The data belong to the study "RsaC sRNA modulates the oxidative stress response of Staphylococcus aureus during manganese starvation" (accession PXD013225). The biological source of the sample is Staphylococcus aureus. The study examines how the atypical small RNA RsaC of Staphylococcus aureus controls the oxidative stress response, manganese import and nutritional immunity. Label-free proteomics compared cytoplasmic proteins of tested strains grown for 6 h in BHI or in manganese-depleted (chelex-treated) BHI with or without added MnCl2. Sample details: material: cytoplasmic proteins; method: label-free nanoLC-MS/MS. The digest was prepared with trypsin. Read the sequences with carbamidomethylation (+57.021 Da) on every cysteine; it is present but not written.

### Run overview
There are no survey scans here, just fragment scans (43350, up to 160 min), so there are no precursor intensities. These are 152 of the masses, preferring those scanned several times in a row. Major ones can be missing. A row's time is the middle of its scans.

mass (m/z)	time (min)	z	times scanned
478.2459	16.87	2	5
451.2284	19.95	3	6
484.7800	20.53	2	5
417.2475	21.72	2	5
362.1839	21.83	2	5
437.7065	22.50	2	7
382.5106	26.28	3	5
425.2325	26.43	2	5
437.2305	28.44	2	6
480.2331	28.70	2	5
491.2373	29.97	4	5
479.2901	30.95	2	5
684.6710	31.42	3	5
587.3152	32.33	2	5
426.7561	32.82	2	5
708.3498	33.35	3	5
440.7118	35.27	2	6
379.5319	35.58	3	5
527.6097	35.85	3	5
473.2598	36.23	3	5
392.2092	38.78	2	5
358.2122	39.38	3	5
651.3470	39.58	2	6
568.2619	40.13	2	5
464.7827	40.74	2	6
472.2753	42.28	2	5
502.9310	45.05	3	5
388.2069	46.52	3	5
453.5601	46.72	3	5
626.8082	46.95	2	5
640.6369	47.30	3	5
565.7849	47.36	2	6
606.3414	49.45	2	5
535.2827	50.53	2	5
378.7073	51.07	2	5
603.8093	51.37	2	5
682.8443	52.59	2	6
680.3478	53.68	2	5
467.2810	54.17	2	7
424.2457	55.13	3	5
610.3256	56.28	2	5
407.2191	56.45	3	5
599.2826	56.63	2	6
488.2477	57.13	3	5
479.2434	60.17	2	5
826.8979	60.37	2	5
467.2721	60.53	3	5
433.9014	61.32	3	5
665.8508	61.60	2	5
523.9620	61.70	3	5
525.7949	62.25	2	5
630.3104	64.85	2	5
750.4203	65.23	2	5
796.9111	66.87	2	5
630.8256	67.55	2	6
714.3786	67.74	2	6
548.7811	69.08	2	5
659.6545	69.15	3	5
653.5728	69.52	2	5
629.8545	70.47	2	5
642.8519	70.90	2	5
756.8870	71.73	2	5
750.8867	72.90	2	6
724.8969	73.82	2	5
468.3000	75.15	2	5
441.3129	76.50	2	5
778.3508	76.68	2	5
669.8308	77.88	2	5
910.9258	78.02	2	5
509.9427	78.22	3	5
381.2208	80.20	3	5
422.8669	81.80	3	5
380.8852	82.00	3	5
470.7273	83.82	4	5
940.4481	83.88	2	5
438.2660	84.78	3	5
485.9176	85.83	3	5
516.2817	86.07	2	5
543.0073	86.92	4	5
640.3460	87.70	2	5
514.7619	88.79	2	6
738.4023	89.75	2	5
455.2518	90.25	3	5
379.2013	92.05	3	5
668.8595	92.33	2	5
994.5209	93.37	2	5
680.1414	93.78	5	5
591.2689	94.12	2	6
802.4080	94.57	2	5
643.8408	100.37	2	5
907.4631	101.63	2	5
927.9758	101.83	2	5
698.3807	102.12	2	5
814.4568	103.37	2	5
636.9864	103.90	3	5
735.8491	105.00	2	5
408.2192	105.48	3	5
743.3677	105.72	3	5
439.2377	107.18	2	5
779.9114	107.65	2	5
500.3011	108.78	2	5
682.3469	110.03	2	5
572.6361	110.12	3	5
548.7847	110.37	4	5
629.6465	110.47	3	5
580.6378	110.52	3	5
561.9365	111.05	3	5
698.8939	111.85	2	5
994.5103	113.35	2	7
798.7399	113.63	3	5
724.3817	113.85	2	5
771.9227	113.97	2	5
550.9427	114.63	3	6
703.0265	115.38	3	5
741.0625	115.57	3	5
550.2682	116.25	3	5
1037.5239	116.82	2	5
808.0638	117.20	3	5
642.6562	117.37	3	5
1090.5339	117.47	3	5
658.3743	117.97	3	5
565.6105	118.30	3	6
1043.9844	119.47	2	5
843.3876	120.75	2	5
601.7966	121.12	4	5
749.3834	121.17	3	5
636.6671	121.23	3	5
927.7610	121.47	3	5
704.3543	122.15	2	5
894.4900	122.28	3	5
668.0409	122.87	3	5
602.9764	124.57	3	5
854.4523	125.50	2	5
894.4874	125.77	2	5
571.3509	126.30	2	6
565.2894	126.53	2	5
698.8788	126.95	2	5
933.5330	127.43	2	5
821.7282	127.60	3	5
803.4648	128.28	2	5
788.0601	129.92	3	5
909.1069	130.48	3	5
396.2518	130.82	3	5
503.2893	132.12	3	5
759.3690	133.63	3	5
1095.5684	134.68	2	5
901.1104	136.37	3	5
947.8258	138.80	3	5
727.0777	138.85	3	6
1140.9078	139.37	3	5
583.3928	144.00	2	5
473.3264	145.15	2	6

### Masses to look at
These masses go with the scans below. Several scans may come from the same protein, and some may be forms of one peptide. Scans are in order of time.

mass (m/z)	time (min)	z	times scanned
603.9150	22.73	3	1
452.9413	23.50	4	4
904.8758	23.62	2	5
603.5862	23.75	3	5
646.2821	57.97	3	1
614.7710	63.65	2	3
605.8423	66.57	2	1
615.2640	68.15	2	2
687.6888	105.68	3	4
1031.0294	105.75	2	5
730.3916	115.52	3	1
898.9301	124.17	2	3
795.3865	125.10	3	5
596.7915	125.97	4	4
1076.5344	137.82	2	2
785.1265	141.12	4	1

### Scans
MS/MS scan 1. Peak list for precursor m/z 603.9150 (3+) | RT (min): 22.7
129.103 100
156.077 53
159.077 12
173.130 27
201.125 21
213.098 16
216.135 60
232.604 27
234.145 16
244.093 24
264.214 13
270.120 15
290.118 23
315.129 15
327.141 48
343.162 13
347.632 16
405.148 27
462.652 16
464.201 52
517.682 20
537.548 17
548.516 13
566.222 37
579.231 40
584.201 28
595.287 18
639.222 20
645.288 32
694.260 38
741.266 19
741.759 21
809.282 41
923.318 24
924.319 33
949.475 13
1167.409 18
Leading candidate: ISKDAQDQDN(+0.98)DDHGGGH, probability 99%
Peak identities:
129.103 100 none
156.077 53 y1+
159.077 12 none
173.130 27 a2+
201.125 21 b2+
213.098 16 y2+
216.135 60 internal SK
232.604 27 y5++
234.145 16 none
244.093 24 internal QD
264.214 13 none
270.120 15 y3+
290.118 23 y6++
315.129 15 internal DAQ
327.141 48 y4+
343.162 13 none
347.632 16 y7++
405.148 27 y8++
462.652 16 y9++
464.201 52 y5+
517.682 20 y10-H2O++
537.548 17 none
548.516 13 none
566.222 37 y16+++
579.231 40 y6+
584.201 28 y11++
595.287 18 none
639.222 20 y12-H2O++
645.288 32 none
694.260 38 y7+
741.266 19 y14++
741.759 21 none
809.282 41 y8+
923.318 24 none
924.319 33 y9+
949.475 13 none
1167.409 18 y11+

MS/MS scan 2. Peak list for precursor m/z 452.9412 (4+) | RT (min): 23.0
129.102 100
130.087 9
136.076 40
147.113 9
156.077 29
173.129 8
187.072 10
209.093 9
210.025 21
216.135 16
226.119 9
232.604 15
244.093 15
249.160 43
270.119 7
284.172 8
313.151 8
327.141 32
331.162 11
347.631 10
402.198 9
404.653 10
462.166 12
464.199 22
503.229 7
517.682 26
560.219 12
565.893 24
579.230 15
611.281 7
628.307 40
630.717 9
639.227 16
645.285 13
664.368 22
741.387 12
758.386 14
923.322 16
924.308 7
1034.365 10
Relative to scan 1, this peptide measures about 0.99 Da lighter. Shared peaks include scan 1's y1+, y3+, y4+, y5+, y5++, y6+ and y7++. Moved by the same mass, divided by the ion's charge: that scan's y8++ to 404.653, y9+ to 923.322, y9++ to 462.166, y16+++ to 565.893.
Leading candidate: ISKDAQDQDNDDHGGGH, probability 99%
Peak identities:
129.102 100 none
130.087 9 none
136.076 40 none
147.113 9 none
156.077 29 y1+
173.129 8 a2+
187.072 10 none
209.093 9 none
210.025 21 none
216.135 16 none
226.119 9 none
232.604 15 y5++
244.093 15 none
249.160 43 none
270.119 7 y3+
284.172 8 none
313.151 8 internal SKD-H2O
327.141 32 y4+
331.162 11 internal SKD
347.631 10 y7++
402.198 9 internal SKDA
404.653 10 y8++
462.166 12 y9++
464.199 22 y5+
503.229 7 none
517.682 26 y10-NH3++
560.219 12 none
565.893 24 y16+++
579.230 15 y6+
611.281 7 none
628.307 40 none
630.717 9 none
639.227 16 y12-NH3++
645.285 13 none
664.368 22 none
741.387 12 none
758.386 14 none
923.322 16 y9+
924.308 7 none
1034.365 10 y10-NH3+

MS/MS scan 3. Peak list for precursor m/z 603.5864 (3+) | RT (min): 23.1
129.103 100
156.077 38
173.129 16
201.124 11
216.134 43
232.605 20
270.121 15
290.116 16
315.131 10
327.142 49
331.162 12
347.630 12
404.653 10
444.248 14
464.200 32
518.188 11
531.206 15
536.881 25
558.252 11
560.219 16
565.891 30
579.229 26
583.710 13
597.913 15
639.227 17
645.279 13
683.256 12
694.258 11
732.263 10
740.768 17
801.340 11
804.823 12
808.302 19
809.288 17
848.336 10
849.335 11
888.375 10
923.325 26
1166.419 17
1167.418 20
Same neutral mass as scan 2, at another charge and at about the same time. Shared peaks include that scan's y4+, y5+, y5++, y6+, y7++, y8++, y9+ and y16+++.
Leading candidate: ISKDAQDQDNDDHGGGH, probability 99%
Peak identities:
129.103 100 none
156.077 38 y1+
173.129 16 a2+
201.124 11 b2+
216.134 43 internal SK
232.605 20 y5++
270.121 15 y3+
290.116 16 y6++
315.131 10 internal DAQ
327.142 49 y4+
331.162 12 internal SKD
347.630 12 y7++
404.653 10 y8++
444.248 14 b4+
464.200 32 y5+
518.188 11 none
531.206 15 none
536.881 25 y15+++
558.252 11 b10++
560.219 16 none
565.891 30 y16+++
579.229 26 y6+
583.710 13 y11++
597.913 15 prec-NH3+++
639.227 17 y12-NH3++
645.279 13 none
683.256 12 y13++
694.258 11 y7+
732.263 10 y14-NH3++
740.768 17 y14++
801.340 11 none
804.823 12 y15++
808.302 19 y8+
809.288 17 none
848.336 10 y16++
849.335 11 none
888.375 10 none
923.325 26 y9+
1166.419 17 y11+
1167.418 20 y11+ iso1

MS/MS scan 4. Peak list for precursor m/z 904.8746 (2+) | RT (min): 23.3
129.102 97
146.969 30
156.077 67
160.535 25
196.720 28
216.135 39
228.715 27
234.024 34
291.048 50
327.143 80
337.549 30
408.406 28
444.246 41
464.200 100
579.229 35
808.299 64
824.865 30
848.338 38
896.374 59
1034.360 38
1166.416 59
Same neutral mass as scan 2, in a different charge state and at about the same time. Shared peaks include scan 2's y1+, y4+, y5+ and y6+.
Leading candidate: ISKDAQDQDNDDHGGGH, probability 99%
Peak identities:
129.102 97 none
146.969 30 none
156.077 67 y1+
160.535 25 none
196.720 28 none
216.135 39 internal SK
228.715 27 none
234.024 34 none
291.048 50 none
327.143 80 y4+
337.549 30 none
408.406 28 none
444.246 41 b4+
464.200 100 y5+
579.229 35 y6+
808.299 64 y8+
824.865 30 none
848.338 38 y16++
896.374 59 none
1034.360 38 y10-NH3+
1166.416 59 y11+

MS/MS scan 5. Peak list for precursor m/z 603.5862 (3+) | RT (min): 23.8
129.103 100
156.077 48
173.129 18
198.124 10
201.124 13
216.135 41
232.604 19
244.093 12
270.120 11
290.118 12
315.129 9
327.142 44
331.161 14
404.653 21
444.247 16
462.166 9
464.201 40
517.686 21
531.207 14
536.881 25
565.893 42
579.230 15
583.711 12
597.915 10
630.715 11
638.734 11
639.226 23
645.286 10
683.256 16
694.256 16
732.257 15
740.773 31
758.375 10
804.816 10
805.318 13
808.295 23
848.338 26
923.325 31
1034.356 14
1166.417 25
The same precursor as scan 3. Shared peaks include scan 3's y11+, y11++, y13++, y14++, y15++, y15+++, y16++ and y16+++.
Leading candidate: ISKDAQDQDNDDHGGGH, probability 99%
Peak identities:
129.103 100 none
156.077 48 y1+
173.129 18 a2+
198.124 10 internal SK-H2O
201.124 13 b2+
216.135 41 internal SK
232.604 19 y5++
244.093 12 internal QD
270.120 11 y3+
290.118 12 y6++
315.129 9 internal DAQ
327.142 44 y4+
331.161 14 internal SKD
404.653 21 y8++
444.247 16 b4+
462.166 9 y9++
464.201 40 y5+
517.686 21 y10-NH3++
531.207 14 none
536.881 25 y15+++
565.893 42 y16+++
579.230 15 y6+
583.711 12 y11++
597.915 10 prec-NH3+++
630.715 11 none
638.734 11 y12-H2O++
639.226 23 y12-NH3++
645.286 10 none
683.256 16 y13++
694.256 16 y7+
732.257 15 y14-NH3++
740.773 31 y14++
758.375 10 b7+
804.816 10 y15++
805.318 13 y15++ iso1
808.295 23 y8+
848.338 26 y16++
923.325 31 y9+
1034.356 14 y10-NH3+
1166.417 25 y11+

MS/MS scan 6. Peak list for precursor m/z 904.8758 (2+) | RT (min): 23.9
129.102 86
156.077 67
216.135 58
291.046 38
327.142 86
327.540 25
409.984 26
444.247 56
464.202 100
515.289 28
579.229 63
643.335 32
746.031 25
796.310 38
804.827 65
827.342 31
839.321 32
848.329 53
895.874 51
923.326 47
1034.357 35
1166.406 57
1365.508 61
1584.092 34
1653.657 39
Same neutral mass as scan 5, at another charge and at about the same time. The peaks in common include that scan's y1+, y4+, y5+, y6+, y9+, y11+, y15++ and y16++.
Leading candidate: ISKDAQDQDNDDHGGGH, probability 99%
Peak identities:
129.102 86 none
156.077 67 y1+
216.135 58 internal SK
291.046 38 none
327.142 86 y4+
327.540 25 none
409.984 26 none
444.247 56 b4+
464.202 100 y5+
515.289 28 b5+
579.229 63 y6+
643.335 32 b6+
746.031 25 none
796.310 38 y15-NH3++
804.827 65 y15++
827.342 31 b16++
839.321 32 y16-H2O++
848.329 53 y16++
895.874 51 prec-H2O++
923.326 47 y9+
1034.357 35 y10-NH3+
1166.406 57 y11+
1365.508 61 y13+
1584.092 34 none
1653.657 39 b16+

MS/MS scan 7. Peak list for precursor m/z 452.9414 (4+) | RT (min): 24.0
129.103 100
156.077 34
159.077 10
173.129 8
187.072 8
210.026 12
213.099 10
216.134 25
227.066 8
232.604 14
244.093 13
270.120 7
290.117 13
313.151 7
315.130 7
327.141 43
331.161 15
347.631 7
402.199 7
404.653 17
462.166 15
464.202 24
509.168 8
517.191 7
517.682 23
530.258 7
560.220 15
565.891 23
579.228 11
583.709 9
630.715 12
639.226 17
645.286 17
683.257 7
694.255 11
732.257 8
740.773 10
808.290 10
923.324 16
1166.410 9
The same neutral mass as scan 5, in a different charge state and at about the same time. Shared peaks include that scan's y8++, y9+, y9++, y11+, y11++, y13++, y14++ and y16+++.
Leading candidate: ISKDAQDQDNDDHGGGH, probability 99%
Peak identities:
129.103 100 none
156.077 34 y1+
159.077 10 internal DA-CO
173.129 8 a2+
187.072 8 internal DA
210.026 12 none
213.099 10 y2+
216.134 25 internal SK
227.066 8 none
232.604 14 y5++
244.093 13 internal QD
270.120 7 y3+
290.117 13 y6++
313.151 7 internal SKD-H2O
315.130 7 internal DAQ
327.141 43 y4+
331.161 15 internal SKD
347.631 7 y7++
402.199 7 internal SKDA
404.653 17 y8++
462.166 15 y9++
464.202 24 y5+
509.168 8 none
517.191 7 y10-H2O++
517.682 23 y10-NH3++
530.258 7 none
560.220 15 none
565.891 23 y16+++
579.228 11 y6+
583.709 9 y11++
630.715 12 none
639.226 17 y12-NH3++
645.286 17 none
683.257 7 y13++
694.255 11 y7+
732.257 8 y14-NH3++
740.773 10 y14++
808.290 10 none
923.324 16 y9+
1166.410 9 y11+

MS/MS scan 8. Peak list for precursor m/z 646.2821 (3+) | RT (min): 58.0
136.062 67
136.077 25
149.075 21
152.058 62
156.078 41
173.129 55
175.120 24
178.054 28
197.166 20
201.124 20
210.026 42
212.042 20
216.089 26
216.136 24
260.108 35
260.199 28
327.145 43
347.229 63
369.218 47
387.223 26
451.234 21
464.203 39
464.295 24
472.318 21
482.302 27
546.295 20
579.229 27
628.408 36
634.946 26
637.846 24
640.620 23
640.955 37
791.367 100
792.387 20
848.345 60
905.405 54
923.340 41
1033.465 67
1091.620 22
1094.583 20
Against scan 3, the neutral mass is about 128.09 Da heavier. Recurring here: scan 3's y1+, y4+, y5+, y6+, y9+ and y16++.
Leading candidate: KISKDAQDQDNDDHGGGH, probability 90%
Peak identities:
136.062 67 none
136.077 25 none
149.075 21 none
152.058 62 none
156.078 41 y1+
173.129 55 none
175.120 24 none
178.054 28 none
197.166 20 none
201.124 20 none
210.026 42 none
212.042 20 none
216.089 26 none
216.136 24 none
260.108 35 none
260.199 28 none
327.145 43 y4+
347.229 63 none
369.218 47 none
387.223 26 none
451.234 21 none
464.203 39 y5+
464.295 24 none
472.318 21 none
482.302 27 none
546.295 20 none
579.229 27 y6+
628.408 36 none
634.946 26 none
637.846 24 none
640.620 23 prec-NH3+++
640.955 37 prec-NH3+++ iso1
791.367 100 none
792.387 20 none
848.345 60 y16++
905.405 54 none
923.340 41 y9+
1033.465 67 none
1091.620 22 none
1094.583 20 none

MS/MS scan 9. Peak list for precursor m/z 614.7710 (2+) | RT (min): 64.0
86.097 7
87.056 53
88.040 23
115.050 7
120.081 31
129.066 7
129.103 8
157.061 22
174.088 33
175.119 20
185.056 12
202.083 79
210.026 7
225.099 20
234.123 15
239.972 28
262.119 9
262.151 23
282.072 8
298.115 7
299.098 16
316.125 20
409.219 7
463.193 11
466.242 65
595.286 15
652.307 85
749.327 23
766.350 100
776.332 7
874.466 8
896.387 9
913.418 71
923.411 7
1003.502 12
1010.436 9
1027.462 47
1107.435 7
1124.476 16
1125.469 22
Leading candidate: NSNFNGEGFSR, probability 99%
Peak identities:
86.097 7 none
87.056 53 a1+
88.040 23 none
115.050 7 none
120.081 31 imm. F
129.066 7 none
129.103 8 none
157.061 22 none
174.088 33 a2+
175.119 20 y1+
185.056 12 b2-NH3+
202.083 79 b2+
210.026 7 none
225.099 20 none
234.123 15 internal NF-CO
239.972 28 none
262.119 9 internal NF
262.151 23 y2+
282.072 8 none
298.115 7 b3-H2O+
299.098 16 b3-NH3+
316.125 20 b3+
409.219 7 y3+
463.193 11 b4+
466.242 65 y4+
595.286 15 y5+
652.307 85 y6+
749.327 23 y7-NH3+
766.350 100 y7+
776.332 7 none
874.466 8 none
896.387 9 y8-NH3+
913.418 71 y8+
923.411 7 none
1003.502 12 none
1010.436 9 y9-NH3+
1027.462 47 y9+
1107.435 7 none
1124.476 16 none
1125.469 22 none

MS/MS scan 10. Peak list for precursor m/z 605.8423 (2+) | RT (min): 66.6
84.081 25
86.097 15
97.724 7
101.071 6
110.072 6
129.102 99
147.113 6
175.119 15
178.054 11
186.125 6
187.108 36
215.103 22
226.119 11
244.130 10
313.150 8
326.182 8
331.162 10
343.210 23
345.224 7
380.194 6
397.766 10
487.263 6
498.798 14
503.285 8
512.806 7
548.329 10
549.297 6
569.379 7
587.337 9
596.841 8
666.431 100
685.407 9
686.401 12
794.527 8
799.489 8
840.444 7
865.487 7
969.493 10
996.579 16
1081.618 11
Leading candidate: DVSDKPLIPAR, probability 99%
Peak identities:
84.081 25 imm. K-NH3
86.097 15 imm. L/I
97.724 7 none
101.071 6 none
110.072 6 none
129.102 99 none
147.113 6 none
175.119 15 y1+
178.054 11 none
186.125 6 none
187.108 36 a2+
215.103 22 b2+
226.119 11 none
244.130 10 internal DK
313.150 8 b6-NH3++
326.182 8 y3-NH3+
331.162 10 internal SDK
343.210 23 y3+
345.224 7 none
380.194 6 none
397.766 10 y7++
487.263 6 none
498.798 14 y9++
503.285 8 none
512.806 7 none
548.329 10 y10++
549.297 6 none
569.379 7 y5+
587.337 9 none
596.841 8 prec-H2O++
666.431 100 y6+
685.407 9 none
686.401 12 none
794.527 8 y7+
799.489 8 none
840.444 7 none
865.487 7 none
969.493 10 none
996.579 16 y9+
1081.618 11 none

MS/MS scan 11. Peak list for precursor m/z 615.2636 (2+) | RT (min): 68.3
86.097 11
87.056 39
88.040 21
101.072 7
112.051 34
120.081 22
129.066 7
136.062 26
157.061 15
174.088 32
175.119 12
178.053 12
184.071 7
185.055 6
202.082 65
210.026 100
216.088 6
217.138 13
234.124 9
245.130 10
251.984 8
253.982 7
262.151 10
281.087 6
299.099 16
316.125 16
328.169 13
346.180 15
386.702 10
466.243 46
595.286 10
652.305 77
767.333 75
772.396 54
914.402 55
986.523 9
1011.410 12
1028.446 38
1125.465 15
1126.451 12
Against scan 9, the neutral mass is about 0.99 Da heavier. The peaks in common include scan 9's b2+, b3+, y1+, y2+, y4+, y5+ and y6+. Shifted by that mass: that scan's y7+ to 767.333, y8+ to 914.402, y9+ to 1028.446.
Leading candidate: NSNFN(+0.98)GEGFSR, probability 99%
Peak identities:
86.097 11 none
87.056 39 a1+
88.040 21 none
101.072 7 none
112.051 34 none
120.081 22 imm. F
129.066 7 none
136.062 26 none
157.061 15 none
174.088 32 a2+
175.119 12 y1+
178.053 12 none
184.071 7 b2-H2O+
185.055 6 b2-NH3+
202.082 65 b2+
210.026 100 none
216.088 6 none
217.138 13 none
234.124 9 none
245.130 10 none
251.984 8 none
253.982 7 none
262.151 10 y2+
281.087 6 none
299.099 16 b3-NH3+
316.125 16 b3+
328.169 13 none
346.180 15 none
386.702 10 none
466.243 46 y4+
595.286 10 y5+
652.305 77 y6+
767.333 75 y7+
772.396 54 none
914.402 55 y8+
986.523 9 none
1011.410 12 y9-NH3+
1028.446 38 y9+
1125.465 15 none
1126.451 12 none

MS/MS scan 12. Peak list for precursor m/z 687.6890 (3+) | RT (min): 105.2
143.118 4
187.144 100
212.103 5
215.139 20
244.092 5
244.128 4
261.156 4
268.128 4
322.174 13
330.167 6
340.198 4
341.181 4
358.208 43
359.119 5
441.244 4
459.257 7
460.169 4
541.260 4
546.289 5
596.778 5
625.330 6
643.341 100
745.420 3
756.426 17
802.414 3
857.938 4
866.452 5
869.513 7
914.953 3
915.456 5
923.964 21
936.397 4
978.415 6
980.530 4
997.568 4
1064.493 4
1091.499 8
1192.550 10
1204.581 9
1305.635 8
Leading candidate: TLDQDTFDKQLLPSTPNK, probability 99%
Peak identities:
143.118 4 none
187.144 100 a2+
212.103 5 internal PN
215.139 20 b2+
244.092 5 internal DQ
244.128 4 y2-NH3+
261.156 4 y2+
268.128 4 none
322.174 13 y6++
330.167 6 b3+
340.198 4 y3-H2O+
341.181 4 y3-NH3+
358.208 43 y3+
359.119 5 internal DQD
441.244 4 y4-H2O+
459.257 7 y4+
460.169 4 internal DQDT
541.260 4 none
546.289 5 y5+
596.778 5 b10++
625.330 6 y6-H2O+
643.341 100 y6+
745.420 3 none
756.426 17 y7+
802.414 3 y14++
857.938 4 y15-NH3++
866.452 5 y15++
869.513 7 y8+
914.953 3 y16-H2O++
915.456 5 y16-NH3++
923.964 21 y16++
936.397 4 b8+
978.415 6 none
980.530 4 none
997.568 4 y9+
1064.493 4 b9+
1091.499 8 none
1192.550 10 b10+
1204.581 9 none
1305.635 8 b11+

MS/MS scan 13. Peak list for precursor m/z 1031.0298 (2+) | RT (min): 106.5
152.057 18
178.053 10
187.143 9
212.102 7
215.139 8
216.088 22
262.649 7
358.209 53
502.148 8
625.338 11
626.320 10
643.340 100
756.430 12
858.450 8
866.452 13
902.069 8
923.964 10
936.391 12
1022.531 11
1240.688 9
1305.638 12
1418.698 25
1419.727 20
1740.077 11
The same neutral mass as scan 12, at another charge. Shared peaks include that scan's b2+, b8+, b11+, y3+, y6+, y7+, y15++ and y16++.
Leading candidate: TLDQDTFDKQLLPSTPNK, probability 90%
Peak identities:
152.057 18 none
178.053 10 none
187.143 9 a2+
212.102 7 internal PN
215.139 8 b2+
216.088 22 none
262.649 7 none
358.209 53 y3+
502.148 8 none
625.338 11 y6-H2O+
626.320 10 y6-NH3+
643.340 100 y6+
756.430 12 y7+
858.450 8 none
866.452 13 y15++
902.069 8 none
923.964 10 y16++
936.391 12 b8+
1022.531 11 prec-NH3++
1240.688 9 y11+
1305.638 12 b11+
1418.698 25 b12+
1419.727 20 none
1740.077 11 none

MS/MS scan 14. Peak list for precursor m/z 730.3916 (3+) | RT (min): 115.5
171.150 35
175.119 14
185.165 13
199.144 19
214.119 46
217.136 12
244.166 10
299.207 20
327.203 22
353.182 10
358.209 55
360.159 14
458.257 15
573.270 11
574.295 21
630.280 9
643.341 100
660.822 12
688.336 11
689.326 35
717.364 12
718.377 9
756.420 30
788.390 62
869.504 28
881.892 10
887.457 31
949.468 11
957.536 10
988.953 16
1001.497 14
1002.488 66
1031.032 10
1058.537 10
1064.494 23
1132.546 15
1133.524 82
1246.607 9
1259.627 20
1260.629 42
Against scan 12, the neutral mass is about 128.11 Da heavier. Recurring here: that scan's y3+, y6+, y7+ and y8+. Moved by the same mass, divided by the ion's charge: that scan's b8+ to 1064.494 (b9+ here), b10++ to 660.822 (b11++ here).
Leading candidate: KTLDQDTFDKQLLPSTPNK, probability 90%
Peak identities:
171.150 35 none
175.119 14 none
185.165 13 none
199.144 19 none
214.119 46 none
217.136 12 none
244.166 10 none
299.207 20 none
327.203 22 none
353.182 10 none
358.209 55 y3+
360.159 14 none
458.257 15 b4+
573.270 11 none
574.295 21 none
630.280 9 none
643.341 100 y6+
660.822 12 b11++
688.336 11 none
689.326 35 none
717.364 12 b12++
718.377 9 none
756.420 30 y7+
788.390 62 none
869.504 28 y8+
881.892 10 none
887.457 31 none
949.468 11 b8+
957.536 10 none
988.953 16 none
1001.497 14 none
1002.488 66 none
1031.032 10 y18++
1058.537 10 none
1064.494 23 b9+
1132.546 15 none
1133.524 82 none
1246.607 9 none
1259.627 20 none
1260.629 42 none

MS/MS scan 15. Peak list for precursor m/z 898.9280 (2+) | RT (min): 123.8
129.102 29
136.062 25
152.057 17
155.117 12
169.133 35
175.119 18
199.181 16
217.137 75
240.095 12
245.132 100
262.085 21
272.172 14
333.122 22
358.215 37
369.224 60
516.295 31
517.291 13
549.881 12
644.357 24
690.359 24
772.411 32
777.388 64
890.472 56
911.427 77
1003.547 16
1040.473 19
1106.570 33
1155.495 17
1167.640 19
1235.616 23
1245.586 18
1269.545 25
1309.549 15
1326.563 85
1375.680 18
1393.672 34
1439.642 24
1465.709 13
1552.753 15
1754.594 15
Leading candidate: LMILGNDEPYNNEFK, probability 99%
Peak identities:
129.102 29 y1-H2O+
136.062 25 none
152.057 17 none
155.117 12 none
169.133 35 none
175.119 18 none
199.181 16 none
217.137 75 a2+
240.095 12 none
245.132 100 b2+
262.085 21 none
272.172 14 none
333.122 22 none
358.215 37 b3+
369.224 60 none
516.295 31 none
517.291 13 none
549.881 12 none
644.357 24 none
690.359 24 none
772.411 32 none
777.388 64 none
890.472 56 none
911.427 77 y7+
1003.547 16 none
1040.473 19 y8+
1106.570 33 none
1155.495 17 y9+
1167.640 19 none
1235.616 23 none
1245.586 18 none
1269.545 25 y10+
1309.549 15 y11-NH3+
1326.563 85 y11+
1375.680 18 none
1393.672 34 none
1439.642 24 y12+
1465.709 13 none
1552.753 15 y13+
1754.594 15 none

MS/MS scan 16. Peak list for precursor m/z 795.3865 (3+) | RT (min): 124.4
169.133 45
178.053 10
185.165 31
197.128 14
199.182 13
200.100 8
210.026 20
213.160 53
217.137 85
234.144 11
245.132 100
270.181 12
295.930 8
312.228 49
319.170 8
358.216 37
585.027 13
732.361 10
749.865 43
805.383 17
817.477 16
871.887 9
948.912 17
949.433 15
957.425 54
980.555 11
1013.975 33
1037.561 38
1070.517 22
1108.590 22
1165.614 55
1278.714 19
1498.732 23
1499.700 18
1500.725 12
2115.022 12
Against scan 15, the neutral mass is about 587.30 Da heavier. The peaks in common include that scan's b2+ and b3+. Shifted by that mass: that scan's y7+ to 1498.732 (y12+ here).
Leading candidate: LMILGNDEPYNNEFKKDESK, probability 90%
Peak identities:
169.133 45 none
178.053 10 none
185.165 31 none
197.128 14 none
199.182 13 none
200.100 8 none
210.026 20 none
213.160 53 none
217.137 85 a2+
234.144 11 y2+
245.132 100 b2+
270.181 12 none
295.930 8 none
312.228 49 none
319.170 8 none
358.216 37 b3+
585.027 13 none
732.361 10 none
749.865 43 y12++
805.383 17 y13-H2O++
817.477 16 none
871.887 9 y14++
948.912 17 y16-NH3++
949.433 15 none
957.425 54 y16++
980.555 11 none
1013.975 33 y17++
1037.561 38 none
1070.517 22 y18++
1108.590 22 none
1165.614 55 none
1278.714 19 none
1498.732 23 y12+
1499.700 18 none
1500.725 12 none
2115.022 12 none

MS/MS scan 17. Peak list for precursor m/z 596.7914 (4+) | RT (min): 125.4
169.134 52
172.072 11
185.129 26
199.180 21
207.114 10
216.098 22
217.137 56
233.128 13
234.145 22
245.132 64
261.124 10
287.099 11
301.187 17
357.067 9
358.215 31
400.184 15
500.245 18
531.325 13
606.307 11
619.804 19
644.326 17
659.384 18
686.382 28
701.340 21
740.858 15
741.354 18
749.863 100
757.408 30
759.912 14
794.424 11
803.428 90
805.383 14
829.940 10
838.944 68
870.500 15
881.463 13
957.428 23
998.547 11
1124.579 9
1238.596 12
Same neutral mass as scan 16, in a different charge state. Shared peaks include scan 16's b2+, b3+, y2+, y12++ and y16++.
Leading candidate: LMILGNDEPYNNEFKKDESK, probability 99%
Peak identities:
169.134 52 none
172.072 11 internal GN
185.129 26 none
199.180 21 none
207.114 10 none
216.098 22 none
217.137 56 a2+
233.128 13 internal PY-CO
234.145 22 y2+
245.132 64 b2+
261.124 10 internal PY
287.099 11 internal GND
301.187 17 none
357.067 9 none
358.215 31 b3+
400.184 15 internal LGND
500.245 18 y12+++
531.325 13 none
606.307 11 y5+
619.804 19 y10++
644.326 17 none
659.384 18 none
686.382 28 none
701.340 21 y11++
740.858 15 y12-H2O++
741.354 18 y12-NH3++
749.863 100 y12++
757.408 30 none
759.912 14 none
794.424 11 none
803.428 90 none
805.383 14 y13-H2O++
829.940 10 none
838.944 68 none
870.500 15 none
881.463 13 y7+
957.428 23 y16++
998.547 11 none
1124.579 9 none
1238.596 12 y10+
Probably co-isolated: IASFSGTKQLLDEVGPK, 3+, precursor 597.33. Ions: 185.129 b2+, 301.187 y3+, 644.326 y6+, 757.408 y7+, 998.547 y9+

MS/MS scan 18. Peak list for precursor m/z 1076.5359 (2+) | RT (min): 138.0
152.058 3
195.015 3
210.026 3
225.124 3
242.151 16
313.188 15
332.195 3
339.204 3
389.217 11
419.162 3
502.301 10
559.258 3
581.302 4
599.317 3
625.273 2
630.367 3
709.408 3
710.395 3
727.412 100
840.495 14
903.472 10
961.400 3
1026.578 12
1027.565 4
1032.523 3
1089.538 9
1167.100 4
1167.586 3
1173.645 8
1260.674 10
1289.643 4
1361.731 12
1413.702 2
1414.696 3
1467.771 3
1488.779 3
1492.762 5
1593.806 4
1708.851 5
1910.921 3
Leading candidate: LQAMDTMTSFWIPQLGGQK, probability 99%
Peak identities:
152.058 3 none
195.015 3 none
210.026 3 none
225.124 3 b2-NH3+
242.151 16 b2+
313.188 15 b3+
332.195 3 y3+
339.204 3 internal IPQ
389.217 11 y4+
419.162 3 internal AMDT
502.301 10 y5+
559.258 3 b5+
581.302 4 internal PQLGGQ
599.317 3 none
625.273 2 none
630.367 3 y6+
709.408 3 none
710.395 3 none
727.412 100 y7+
840.495 14 y8+
903.472 10 none
961.400 3 none
1026.578 12 y9+
1027.565 4 none
1032.523 3 none
1089.538 9 none
1167.100 4 none
1167.586 3 none
1173.645 8 y10+
1260.674 10 y11+
1289.643 4 none
1361.731 12 y12+
1413.702 2 none
1414.696 3 none
1467.771 3 none
1488.779 3 none
1492.762 5 y13+
1593.806 4 y14+
1708.851 5 y15+
1910.921 3 y17+

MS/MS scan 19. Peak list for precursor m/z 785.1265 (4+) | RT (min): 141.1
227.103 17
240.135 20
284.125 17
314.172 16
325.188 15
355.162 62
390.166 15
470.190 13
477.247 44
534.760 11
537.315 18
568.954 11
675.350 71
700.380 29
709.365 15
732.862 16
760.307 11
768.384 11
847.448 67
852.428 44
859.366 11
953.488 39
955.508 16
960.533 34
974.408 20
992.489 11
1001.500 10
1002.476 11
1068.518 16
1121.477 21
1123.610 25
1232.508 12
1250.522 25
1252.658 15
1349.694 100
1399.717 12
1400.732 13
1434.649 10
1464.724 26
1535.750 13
Leading candidate: ALEFN(+0.98)GTHMAFVDPAADPEYIFYAYKR, probability 65%; or ALEFNGTHMAFVDPAADPEYIFYAYKR via the M+1 peak, probability 10%
Peak identities for the leading candidate:
227.103 17 internal PE
240.135 20 internal PAA
284.125 17 internal DPA
314.172 16 b3+
325.188 15 none
355.162 62 internal DPAA
390.166 15 internal PEY
470.190 13 none
477.247 44 none
534.760 11 none
537.315 18 y4+
568.954 11 none
675.350 71 y10++
700.380 29 y5+
709.365 15 none
732.862 16 y11++
760.307 11 none
768.384 11 y12++
847.448 67 y6+
852.428 44 y14++
859.366 11 none
953.488 39 none
955.508 16 none
960.533 34 y7+
974.408 20 none
992.489 11 none
1001.500 10 none
1002.476 11 none
1068.518 16 y18++
1121.477 21 none
1123.610 25 y8+
1232.508 12 none
1250.522 25 none
1252.658 15 none
1349.694 100 y10+
1399.717 12 none
1400.732 13 none
1434.649 10 b13+
1464.724 26 y11+
1535.750 13 y12+

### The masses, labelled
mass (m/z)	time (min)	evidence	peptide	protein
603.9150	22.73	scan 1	ISKDAQDQDN(+0.98)DDHGGGH	qoxA
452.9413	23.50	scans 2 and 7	ISKDAQDQDNDDHGGGH	qoxA
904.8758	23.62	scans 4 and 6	ISKDAQDQDNDDHGGGH	qoxA
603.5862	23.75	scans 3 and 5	ISKDAQDQDNDDHGGGH	qoxA
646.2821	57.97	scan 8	KISKDAQDQDNDDHGGGH	qoxA
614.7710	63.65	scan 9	NSNFNGEGFSR	qoxA
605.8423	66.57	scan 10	DVSDKPLIPAR	qoxA
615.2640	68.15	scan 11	NSNFN(+0.98)GEGFSR	qoxA
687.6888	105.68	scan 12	TLDQDTFDKQLLPSTPNK	qoxA
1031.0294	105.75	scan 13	TLDQDTFDKQLLPSTPNK	qoxA
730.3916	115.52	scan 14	KTLDQDTFDKQLLPSTPNK	qoxA
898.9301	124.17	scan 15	LMILGNDEPYNNEFK	qoxA
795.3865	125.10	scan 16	LMILGNDEPYNNEFKKDESK	qoxA
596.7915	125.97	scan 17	LMILGNDEPYNNEFKKDESK	qoxA
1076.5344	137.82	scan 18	LQAMDTMTSFWIPQLGGQK	qoxA
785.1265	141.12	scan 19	ALEFN(+0.98)GTHMAFVDPAADPEYIFYAYKR (uncertain)	qoxA, if the peptide is right

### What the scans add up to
- Scans 1, 2, 3, 4, 5, 6, 7, 8, 9, 10, 11, 12, 13, 14, 15, 16, 17 and 18: 9 peptides of Probable quinol oxidase subunit 2 (qoxA, Q99V36). These scans cover residues 157-175, 199-209, 233-251, 297-307, 323-342 and 349-366 of its 366 residues. Scan 19 may belong here too.